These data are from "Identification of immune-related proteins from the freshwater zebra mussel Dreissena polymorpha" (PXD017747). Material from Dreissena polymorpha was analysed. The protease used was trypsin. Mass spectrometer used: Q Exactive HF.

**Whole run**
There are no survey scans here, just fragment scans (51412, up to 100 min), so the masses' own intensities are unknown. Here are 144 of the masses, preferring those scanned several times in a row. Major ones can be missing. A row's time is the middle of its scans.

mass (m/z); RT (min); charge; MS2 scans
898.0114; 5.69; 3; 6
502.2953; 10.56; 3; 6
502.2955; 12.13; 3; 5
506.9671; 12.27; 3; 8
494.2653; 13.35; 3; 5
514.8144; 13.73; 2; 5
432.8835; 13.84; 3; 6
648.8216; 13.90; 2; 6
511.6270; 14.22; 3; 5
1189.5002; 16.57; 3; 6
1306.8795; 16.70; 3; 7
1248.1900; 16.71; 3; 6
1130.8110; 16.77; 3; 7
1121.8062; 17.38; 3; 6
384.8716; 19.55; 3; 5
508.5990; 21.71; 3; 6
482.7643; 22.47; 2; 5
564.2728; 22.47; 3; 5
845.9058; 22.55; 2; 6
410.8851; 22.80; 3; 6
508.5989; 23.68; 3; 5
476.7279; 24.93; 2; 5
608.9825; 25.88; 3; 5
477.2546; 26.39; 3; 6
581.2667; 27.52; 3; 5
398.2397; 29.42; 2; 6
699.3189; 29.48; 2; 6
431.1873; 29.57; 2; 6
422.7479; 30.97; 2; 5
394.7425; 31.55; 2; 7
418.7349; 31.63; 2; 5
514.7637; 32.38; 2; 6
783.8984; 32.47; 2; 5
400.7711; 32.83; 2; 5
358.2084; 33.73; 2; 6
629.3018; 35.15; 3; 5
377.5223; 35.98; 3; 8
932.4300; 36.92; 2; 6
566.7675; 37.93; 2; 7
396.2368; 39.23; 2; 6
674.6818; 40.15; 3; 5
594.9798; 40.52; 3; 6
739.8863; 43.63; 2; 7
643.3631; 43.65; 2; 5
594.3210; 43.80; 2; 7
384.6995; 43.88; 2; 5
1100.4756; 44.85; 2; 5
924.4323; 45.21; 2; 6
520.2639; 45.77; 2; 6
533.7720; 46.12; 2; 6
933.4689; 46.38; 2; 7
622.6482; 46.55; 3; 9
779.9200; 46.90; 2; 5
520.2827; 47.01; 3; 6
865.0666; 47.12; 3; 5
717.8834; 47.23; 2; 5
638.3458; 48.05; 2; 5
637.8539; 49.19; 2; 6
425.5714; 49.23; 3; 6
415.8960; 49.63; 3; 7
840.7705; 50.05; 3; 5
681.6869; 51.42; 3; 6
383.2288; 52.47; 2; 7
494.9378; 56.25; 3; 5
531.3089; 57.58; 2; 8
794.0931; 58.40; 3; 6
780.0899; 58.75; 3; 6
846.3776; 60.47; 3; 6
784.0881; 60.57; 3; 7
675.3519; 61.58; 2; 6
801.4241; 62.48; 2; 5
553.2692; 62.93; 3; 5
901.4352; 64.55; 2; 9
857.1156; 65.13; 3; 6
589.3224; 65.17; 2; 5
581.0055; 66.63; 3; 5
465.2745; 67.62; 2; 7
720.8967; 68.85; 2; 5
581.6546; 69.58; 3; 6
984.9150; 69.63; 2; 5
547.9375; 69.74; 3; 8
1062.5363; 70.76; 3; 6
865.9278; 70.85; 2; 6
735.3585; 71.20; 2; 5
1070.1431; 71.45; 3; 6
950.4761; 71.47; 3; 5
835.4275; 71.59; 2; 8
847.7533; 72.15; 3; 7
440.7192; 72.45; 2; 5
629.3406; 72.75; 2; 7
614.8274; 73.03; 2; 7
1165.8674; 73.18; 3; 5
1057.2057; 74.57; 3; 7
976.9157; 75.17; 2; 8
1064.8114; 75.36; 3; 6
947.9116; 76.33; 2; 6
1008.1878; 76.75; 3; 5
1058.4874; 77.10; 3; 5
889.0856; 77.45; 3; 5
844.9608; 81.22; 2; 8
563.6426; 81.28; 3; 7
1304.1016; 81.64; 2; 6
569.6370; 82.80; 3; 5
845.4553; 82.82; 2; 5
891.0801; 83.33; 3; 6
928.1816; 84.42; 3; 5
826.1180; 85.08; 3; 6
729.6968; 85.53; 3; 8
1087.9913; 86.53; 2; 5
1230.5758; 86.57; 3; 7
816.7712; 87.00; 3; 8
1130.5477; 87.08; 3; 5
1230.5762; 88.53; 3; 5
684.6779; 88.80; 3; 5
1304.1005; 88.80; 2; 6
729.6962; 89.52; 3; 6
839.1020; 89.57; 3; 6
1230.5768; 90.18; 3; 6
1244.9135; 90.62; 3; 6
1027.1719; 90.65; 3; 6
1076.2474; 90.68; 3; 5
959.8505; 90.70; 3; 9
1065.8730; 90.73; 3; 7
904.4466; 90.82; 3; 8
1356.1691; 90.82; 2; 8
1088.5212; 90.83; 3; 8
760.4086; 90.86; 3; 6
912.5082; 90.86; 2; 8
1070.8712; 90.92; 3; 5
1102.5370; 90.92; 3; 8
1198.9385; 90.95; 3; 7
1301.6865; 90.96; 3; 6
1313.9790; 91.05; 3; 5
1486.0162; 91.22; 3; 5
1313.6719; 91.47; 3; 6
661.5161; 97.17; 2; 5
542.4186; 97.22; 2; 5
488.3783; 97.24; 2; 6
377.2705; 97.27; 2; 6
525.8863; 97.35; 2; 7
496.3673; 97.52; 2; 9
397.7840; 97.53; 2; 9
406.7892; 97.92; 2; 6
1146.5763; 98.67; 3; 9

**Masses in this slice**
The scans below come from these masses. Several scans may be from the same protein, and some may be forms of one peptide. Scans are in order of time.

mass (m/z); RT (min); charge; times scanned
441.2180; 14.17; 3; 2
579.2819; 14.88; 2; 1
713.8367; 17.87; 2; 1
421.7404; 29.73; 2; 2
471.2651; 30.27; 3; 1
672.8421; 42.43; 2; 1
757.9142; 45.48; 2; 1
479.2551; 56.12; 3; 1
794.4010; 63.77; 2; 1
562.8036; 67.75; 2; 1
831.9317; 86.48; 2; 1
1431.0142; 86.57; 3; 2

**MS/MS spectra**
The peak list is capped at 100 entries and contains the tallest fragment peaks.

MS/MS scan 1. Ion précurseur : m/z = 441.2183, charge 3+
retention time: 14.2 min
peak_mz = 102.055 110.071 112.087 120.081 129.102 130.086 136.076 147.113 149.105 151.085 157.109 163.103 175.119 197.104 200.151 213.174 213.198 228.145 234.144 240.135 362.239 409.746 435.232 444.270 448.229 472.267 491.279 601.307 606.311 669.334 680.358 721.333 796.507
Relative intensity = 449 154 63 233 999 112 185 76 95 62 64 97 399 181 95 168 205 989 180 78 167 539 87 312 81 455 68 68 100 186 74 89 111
Possible identities:
1. RAPFEDDEKSK 99%
Peak labels: 147.113 y_1, 234.144 y_2, 362.239 y_3, 491.279 y_4, 606.311 y_5, 721.333 y_6, 228.145 b_2, 163.103 b_3²⁺, 472.267 b_4, 601.307 b_5, 129.102 y_1-H2O, 130.086 y_1-NH3, 200.151 a_2, 444.270 a_4, 102.055 immonium E, 112.087 immonium R-NH3, 120.081 immonium F

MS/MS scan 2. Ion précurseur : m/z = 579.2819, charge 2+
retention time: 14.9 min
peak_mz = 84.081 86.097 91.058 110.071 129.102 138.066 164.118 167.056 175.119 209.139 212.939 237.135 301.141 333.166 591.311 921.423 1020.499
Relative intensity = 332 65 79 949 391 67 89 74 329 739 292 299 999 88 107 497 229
Possible identities:
1. HVNTDVTSER 90%
Peak labels: 175.119 y_1, 591.311 y_5, 921.423 y_8, 1020.499 y_9, 237.135 b_2, 333.166 b_3-H2O, 209.139 a_2, 110.071 immonium H

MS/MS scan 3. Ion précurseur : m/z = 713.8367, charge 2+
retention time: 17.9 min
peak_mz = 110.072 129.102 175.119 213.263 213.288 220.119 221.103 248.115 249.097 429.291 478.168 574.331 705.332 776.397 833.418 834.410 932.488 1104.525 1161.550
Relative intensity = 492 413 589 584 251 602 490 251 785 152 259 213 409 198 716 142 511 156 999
Possible identities:
1. QHGGDVGSDQSALR 99%
Peak labels: 175.119 y_1, 574.331 y_5, 776.397 y_7, 833.418 y_8, 932.488 y_9, 1104.525 y_11, 1161.550 y_12, 248.115 b_2-H2O, 249.097 b_2-NH3, 478.168 b_5-NH3, 705.332 precursor-NH3²⁺, 110.072 immonium H

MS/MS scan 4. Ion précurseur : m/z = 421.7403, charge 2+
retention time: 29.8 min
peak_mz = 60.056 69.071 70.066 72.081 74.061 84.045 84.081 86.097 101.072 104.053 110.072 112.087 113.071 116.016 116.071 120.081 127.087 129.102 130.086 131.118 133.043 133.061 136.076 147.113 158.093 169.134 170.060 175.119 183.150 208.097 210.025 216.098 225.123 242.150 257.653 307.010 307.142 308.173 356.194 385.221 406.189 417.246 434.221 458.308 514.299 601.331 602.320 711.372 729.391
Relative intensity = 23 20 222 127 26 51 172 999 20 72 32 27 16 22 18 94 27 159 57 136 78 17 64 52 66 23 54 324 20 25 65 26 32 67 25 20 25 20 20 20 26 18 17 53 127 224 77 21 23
Possible identities:
1. IQSPIER 95%
Peak labels: 175.119 y_1, 417.246 y_3, 514.299 y_4, 257.653 y_4²⁺, 601.331 y_5, 729.391 y_6, 242.150 b_2, 158.093 y_1-NH3, 356.194 y_6-H2O²⁺, 225.123 b_2-NH3, 216.098 internal-QS, 70.066 immonium P, 84.045 immonium E-H2O, 86.097 immonium L/I, 101.072 immonium Q, 112.087 immonium R-NH3

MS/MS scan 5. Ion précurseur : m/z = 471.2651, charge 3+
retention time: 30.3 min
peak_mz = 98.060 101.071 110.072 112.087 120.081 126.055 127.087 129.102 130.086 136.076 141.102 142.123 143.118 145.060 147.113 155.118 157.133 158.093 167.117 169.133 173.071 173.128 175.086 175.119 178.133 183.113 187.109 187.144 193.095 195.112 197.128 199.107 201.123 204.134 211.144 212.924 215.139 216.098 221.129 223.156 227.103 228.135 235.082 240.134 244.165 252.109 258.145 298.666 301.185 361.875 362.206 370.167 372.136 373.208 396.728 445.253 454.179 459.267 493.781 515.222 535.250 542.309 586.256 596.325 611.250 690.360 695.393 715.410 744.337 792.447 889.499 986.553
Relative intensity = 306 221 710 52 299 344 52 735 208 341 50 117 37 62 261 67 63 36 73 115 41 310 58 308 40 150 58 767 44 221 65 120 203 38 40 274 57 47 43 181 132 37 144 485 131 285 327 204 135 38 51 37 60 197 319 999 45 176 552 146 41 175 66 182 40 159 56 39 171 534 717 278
Possible identities:
1. LSGAPPPPVHAVNR 99%
Peak labels: 175.119 y_1, 459.267 y_4, 596.325 y_5, 298.666 y_5²⁺, 695.393 y_6, 792.447 y_7, 396.728 y_7²⁺, 889.499 y_8, 445.253 y_8²⁺, 986.553 y_9, 493.781 y_9²⁺, 542.309 y_10²⁺, 201.123 b_2, 258.145 b_3, 158.093 y_1-NH3, 183.113 b_2-H2O, 240.134 b_3-H2O, 173.128 a_2, 145.060 internal-SG, 167.117 internal-PP-CO, 169.133 internal-PV-CO, 195.112 internal-PP, 197.128 internal-PV, 216.098 internal-SGA, 110.072 immonium H, 112.087 immonium R-NH3

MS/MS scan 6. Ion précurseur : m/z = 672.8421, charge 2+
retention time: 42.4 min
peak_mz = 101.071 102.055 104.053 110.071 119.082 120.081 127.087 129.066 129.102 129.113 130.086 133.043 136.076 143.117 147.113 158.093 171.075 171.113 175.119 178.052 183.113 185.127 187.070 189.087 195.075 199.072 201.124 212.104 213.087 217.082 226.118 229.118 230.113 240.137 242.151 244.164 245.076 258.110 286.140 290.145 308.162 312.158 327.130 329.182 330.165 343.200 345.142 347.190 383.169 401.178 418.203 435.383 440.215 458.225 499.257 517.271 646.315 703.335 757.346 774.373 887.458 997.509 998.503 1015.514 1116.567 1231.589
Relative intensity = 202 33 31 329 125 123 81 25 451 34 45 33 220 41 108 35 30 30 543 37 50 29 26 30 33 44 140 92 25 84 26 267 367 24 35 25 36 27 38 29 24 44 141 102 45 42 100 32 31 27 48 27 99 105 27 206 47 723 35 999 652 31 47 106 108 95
Possible identities:
1. IDTQLAGEVQDR 99%
Peak labels: 175.119 y_1, 290.145 y_2, 418.203 y_3, 517.271 y_4, 646.315 y_5, 703.335 y_6, 774.373 y_7, 887.458 y_8, 1015.514 y_9, 1116.567 y_10, 1231.589 y_11, 229.118 b_2, 330.165 b_3, 458.225 b_4, 158.093 y_1-NH3, 401.178 y_3-NH3, 499.257 y_4-H2O, 757.346 y_7-NH3, 997.509 y_9-H2O, 312.158 b_3-H2O, 440.215 b_4-H2O, 201.124 a_2, 129.066 internal-AG, 185.127 internal-LA, 187.070 internal-GE, 189.087 internal-DT-CO, 199.072 internal-DT-H2O, 212.104 internal-TQ-H2O, 217.082 internal-DT, 230.113 internal-TQ, 242.151 internal-QL, 258.110 internal-AGE, 286.140 internal-GEV, 327.130 internal-DTQ-H2O, 345.142 internal-DTQ, 101.071 immonium Q, 102.055 immonium E, 129.113 immonium R

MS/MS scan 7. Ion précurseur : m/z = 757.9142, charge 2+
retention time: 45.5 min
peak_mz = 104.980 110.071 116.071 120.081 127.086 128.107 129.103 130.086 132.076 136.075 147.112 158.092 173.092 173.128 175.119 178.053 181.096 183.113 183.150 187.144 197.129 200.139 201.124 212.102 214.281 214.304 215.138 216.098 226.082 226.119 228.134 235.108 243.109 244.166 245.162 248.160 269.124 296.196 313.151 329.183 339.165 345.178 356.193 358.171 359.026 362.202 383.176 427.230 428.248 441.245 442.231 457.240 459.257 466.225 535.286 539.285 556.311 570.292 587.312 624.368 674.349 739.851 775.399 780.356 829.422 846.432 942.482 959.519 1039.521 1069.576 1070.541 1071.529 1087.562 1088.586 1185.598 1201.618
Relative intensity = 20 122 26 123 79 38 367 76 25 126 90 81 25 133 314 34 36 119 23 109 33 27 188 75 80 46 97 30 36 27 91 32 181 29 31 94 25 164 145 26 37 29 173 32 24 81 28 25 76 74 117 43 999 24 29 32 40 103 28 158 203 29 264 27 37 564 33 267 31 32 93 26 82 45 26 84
Possible identities:
1. VTLNQLATSQPNTK 99%
Peak labels: 147.112 y_1, 248.160 y_2, 362.202 y_3, 459.257 y_4, 587.312 y_5, 674.349 y_6, 775.399 y_7, 846.432 y_8, 959.519 y_9, 1087.562 y_10, 1201.618 y_11, 201.124 b_2, 428.248 b_4, 556.311 b_5, 129.103 y_1-H2O, 130.086 y_1-NH3, 345.178 y_3-NH3, 441.245 y_4-H2O, 442.231 y_4-NH3, 570.292 y_5-NH3, 829.422 y_8-NH3, 942.482 y_9-NH3, 1069.576 y_10-H2O, 1070.541 y_10-NH3, 535.286 y_10-H2O²⁺, 183.113 b_2-H2O, 296.196 b_3-H2O, 539.285 b_5-NH3, 173.128 a_2, 173.092 internal-AT, 187.144 internal-TL-CO, 197.129 internal-TL-H2O, 200.139 internal-LN-CO, 212.102 internal-PN, 215.138 internal-TL, 216.098 internal-SQ, 226.119 internal-QP, 228.134 internal-LN, 243.109 internal-NQ, 313.151 internal-SQP, 329.183 internal-TLN, 356.193 internal-LNQ, 427.230 internal-NQLA, 457.240 internal-TLNQ

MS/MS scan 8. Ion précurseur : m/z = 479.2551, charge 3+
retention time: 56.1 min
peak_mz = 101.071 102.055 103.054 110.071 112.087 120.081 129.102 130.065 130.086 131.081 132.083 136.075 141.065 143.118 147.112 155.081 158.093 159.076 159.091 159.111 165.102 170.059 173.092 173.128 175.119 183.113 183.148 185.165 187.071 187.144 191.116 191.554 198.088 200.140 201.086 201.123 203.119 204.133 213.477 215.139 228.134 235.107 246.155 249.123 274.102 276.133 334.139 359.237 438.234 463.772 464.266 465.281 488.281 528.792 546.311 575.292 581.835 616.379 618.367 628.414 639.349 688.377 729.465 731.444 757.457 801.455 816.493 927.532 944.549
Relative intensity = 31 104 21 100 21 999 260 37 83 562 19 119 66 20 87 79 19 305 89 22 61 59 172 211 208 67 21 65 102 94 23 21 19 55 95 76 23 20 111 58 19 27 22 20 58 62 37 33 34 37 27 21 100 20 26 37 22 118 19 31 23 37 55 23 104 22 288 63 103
Possible identities:
1. SADAFQSIKELAR 99%
Peak labels: 175.119 y_1, 246.155 y_2, 359.237 y_3, 488.281 y_4, 616.379 y_5, 729.465 y_6, 816.493 y_7, 944.549 y_8, 546.311 y_9²⁺, 581.835 y_10²⁺, 639.349 y_11²⁺, 159.076 b_2, 274.102 b_3, 158.093 y_1-NH3, 927.532 y_8-NH3, 463.772 y_8-H2O²⁺, 464.266 y_8-NH3²⁺, 141.065 b_2-H2O, 131.081 a_2, 173.128 internal-SI-CO, 183.113 internal-SI-H2O, 187.071 internal-AD, 201.123 internal-SI, 276.133 internal-FQ, 334.139 internal-DAF, 101.071 immonium Q, 102.055 immonium E, 112.087 immonium R-NH3, 120.081 immonium F, 132.083 a_2 M+1
Probably mixed in: AEADFTLIHYAGK (3+), giving 147.112 y_1, 201.086 b_2, 204.133 y_2, 438.234 y_4, 575.292 y_5, 688.377 y_6, 801.455 y_7

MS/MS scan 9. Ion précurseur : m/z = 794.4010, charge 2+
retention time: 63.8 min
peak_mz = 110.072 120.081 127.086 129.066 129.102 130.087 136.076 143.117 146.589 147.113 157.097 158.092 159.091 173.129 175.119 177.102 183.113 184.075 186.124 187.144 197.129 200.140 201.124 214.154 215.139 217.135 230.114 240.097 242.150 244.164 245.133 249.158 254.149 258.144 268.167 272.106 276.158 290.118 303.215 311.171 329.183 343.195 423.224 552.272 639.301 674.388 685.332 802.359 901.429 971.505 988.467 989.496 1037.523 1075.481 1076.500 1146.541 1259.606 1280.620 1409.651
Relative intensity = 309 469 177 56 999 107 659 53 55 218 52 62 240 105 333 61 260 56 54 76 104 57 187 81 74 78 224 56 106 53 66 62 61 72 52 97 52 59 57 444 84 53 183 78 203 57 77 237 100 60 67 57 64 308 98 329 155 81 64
Possible identities:
1. VTQLASSVYSEFEK 99%
Peak labels: 147.113 y_1, 276.158 y_2, 423.224 y_3, 552.272 y_4, 639.301 y_5, 802.359 y_6, 901.429 y_7, 988.467 y_8, 1075.481 y_9, 1146.541 y_10, 1259.606 y_11, 201.124 b_2, 329.183 b_3, 129.102 y_1-H2O, 130.087 y_1-NH3, 258.144 y_2-H2O, 685.332 y_12-H2O²⁺, 183.113 b_2-H2O, 311.171 b_3-H2O, 173.129 a_2, 214.154 internal-QL-CO, 230.114 internal-TQ, 242.150 internal-QL, 120.081 immonium F, 136.076 immonium Y
Probably mixed in: GTMIILTIKEDQAEYLEEKR (3+), giving 175.119 y_1, 290.118 b_3, 303.215 y_2, 674.388 y_5, 1037.523 y_8, 1280.620 y_10, 1409.651 y_11

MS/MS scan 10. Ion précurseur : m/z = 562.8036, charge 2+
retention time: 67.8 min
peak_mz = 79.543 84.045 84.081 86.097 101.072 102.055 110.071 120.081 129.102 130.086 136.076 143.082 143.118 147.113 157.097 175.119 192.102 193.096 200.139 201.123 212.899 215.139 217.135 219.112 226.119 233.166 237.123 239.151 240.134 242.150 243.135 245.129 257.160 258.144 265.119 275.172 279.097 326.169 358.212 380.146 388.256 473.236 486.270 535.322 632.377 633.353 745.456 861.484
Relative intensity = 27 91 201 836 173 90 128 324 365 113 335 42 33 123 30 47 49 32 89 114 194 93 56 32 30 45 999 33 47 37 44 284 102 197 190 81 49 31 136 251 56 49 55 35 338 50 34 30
Possible identities:
1. TYDIPFIQK 99%
Peak labels: 147.113 y_1, 275.172 y_2, 388.256 y_3, 535.322 y_4, 632.377 y_5, 745.456 y_6, 265.119 b_2, 380.146 b_3, 129.102 y_1-H2O, 130.086 y_1-NH3, 257.160 y_2-H2O, 258.144 y_2-NH3, 237.123 a_2, 217.135 internal-PF-CO, 242.150 internal-IQ, 245.129 internal-PF, 279.097 internal-YD, 326.169 internal-DIP, 358.212 internal-IPF, 486.270 internal-PFIQ, 84.045 immonium Q-NH3, 84.081 immonium K-NH3, 86.097 immonium L/I, 101.072 immonium Q, 120.081 immonium F, 136.076 immonium Y

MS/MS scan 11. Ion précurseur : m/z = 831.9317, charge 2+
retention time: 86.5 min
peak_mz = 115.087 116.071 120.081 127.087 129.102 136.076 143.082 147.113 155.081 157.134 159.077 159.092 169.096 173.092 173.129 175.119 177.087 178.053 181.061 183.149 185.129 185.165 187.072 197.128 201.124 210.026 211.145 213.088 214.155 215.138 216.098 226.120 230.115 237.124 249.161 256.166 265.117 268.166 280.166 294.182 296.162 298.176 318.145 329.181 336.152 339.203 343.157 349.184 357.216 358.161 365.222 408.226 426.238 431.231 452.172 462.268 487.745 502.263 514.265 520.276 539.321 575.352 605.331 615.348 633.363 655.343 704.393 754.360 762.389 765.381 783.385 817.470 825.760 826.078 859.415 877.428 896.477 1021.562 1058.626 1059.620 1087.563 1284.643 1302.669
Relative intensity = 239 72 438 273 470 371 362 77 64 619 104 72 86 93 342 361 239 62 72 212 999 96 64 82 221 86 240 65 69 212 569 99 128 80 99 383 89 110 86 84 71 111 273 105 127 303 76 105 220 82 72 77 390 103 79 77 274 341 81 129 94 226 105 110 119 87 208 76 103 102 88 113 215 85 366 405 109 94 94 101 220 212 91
Possible identities:
1. ALATYLEDPLSQIAAS 99%
Peak labels: 177.087 y_2, 185.129 b_2, 256.166 b_3, 357.216 b_4, 520.276 b_5, 633.363 b_6, 762.389 b_7, 877.428 b_8, 1087.563 b_10, 1302.669 b_12, 159.077 y_2-H2O, 230.115 y_3-H2O, 339.203 b_4-H2O, 502.263 b_5-H2O, 615.348 b_6-H2O, 859.415 b_8-H2O, 1284.643 b_12-H2O, 157.134 a_2, 280.166 internal-PLS-H2O, 298.176 internal-PLS, 329.181 internal-LSQ, 358.161 internal-LED, 426.238 internal-PLSQ, 539.321 internal-PLSQI, 136.076 immonium Y

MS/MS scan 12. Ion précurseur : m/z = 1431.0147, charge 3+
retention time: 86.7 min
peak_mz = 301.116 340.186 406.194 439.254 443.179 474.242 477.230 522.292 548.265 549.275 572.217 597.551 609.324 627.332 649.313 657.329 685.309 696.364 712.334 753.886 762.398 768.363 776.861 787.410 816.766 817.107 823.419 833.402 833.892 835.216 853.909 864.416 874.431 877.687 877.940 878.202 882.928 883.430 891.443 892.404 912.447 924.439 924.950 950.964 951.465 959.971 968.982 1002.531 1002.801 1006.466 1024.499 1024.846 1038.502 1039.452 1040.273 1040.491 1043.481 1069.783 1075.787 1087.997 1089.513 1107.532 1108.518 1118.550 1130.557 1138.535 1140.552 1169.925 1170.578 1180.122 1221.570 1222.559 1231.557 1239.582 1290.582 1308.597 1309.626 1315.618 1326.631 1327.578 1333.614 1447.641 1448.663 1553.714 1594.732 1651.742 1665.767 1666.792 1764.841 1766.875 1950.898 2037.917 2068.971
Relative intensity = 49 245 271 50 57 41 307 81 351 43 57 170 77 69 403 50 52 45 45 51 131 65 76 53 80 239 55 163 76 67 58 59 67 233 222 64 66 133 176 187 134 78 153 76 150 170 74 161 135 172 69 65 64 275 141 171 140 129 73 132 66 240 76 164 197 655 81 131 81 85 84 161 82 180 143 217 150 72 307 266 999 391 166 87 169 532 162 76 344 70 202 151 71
Possible identities: unknown

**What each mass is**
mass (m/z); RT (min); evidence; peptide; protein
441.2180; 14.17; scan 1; RAPFEDDEKSK; ADP-ribosylation factor-binding protein GGA1 (A0A9D4DDT2)
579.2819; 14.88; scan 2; HVNTDVTSER; Solute carrier family 23 member 2 (A0A9D4C9S1)
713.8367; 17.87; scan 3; QHGGDVGSDQSALR; Solute carrier family 23 member 2 (A0A9D4C9S1)
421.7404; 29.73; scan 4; IQSPIER; ADP-ribosylation factor-binding protein GGA1 (A0A9D4DDT2)
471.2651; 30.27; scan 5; LSGAPPPPVHAVNR; Solute carrier family 23 member 2 (A0A9D4C9S1)
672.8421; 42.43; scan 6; IDTQLAGEVQDR; RH1 domain-containing protein (A0A9D4K6K6)
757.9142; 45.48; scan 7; VTLNQLATSQPNTK; ADP-ribosylation factor-binding protein GGA1 (A0A9D4DDT2)
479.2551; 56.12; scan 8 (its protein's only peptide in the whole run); SADAFQSIKELAR; Cohesin subunit SCC3/SA HEAT-repeats domain-containing protein (A0A9D4FY10) (rests on one peptide)
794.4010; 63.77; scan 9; VTQLASSVYSEFEK; RH1 domain-containing protein (A0A9D4K6K6)
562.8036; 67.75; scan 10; TYDIPFIQK; Solute carrier family 23 member 2 (A0A9D4C9S1)
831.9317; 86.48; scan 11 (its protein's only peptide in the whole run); ALATYLEDPLSQIAAS; Roadblock/LAMTOR2 domain-containing protein (A0A9D4RD33) (rests on one peptide)
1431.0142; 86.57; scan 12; unknown; -

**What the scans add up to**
- Scans 1, 4 and 7: 3 peptides of ADP-ribosylation factor-binding protein GGA1 (DPMN_181574, A0A9D4DDT2). These scans cover residues 55-61, 161-171 and 511-524 of its 684 residues.
- Scans 2, 3, 5 and 10: 4 peptides of Solute carrier family 23 member 2 (DPMN_062371, A0A9D4C9S1). These scans cover residues 30-39, 366-379 and 575-597 of its 638 residues.
- Scans 6 and 9: 2 peptides of RH1 domain-containing protein (DPMN_107133, A0A9D4K6K6). These scans cover residues 23-36 and 337-348 of its 650 residues.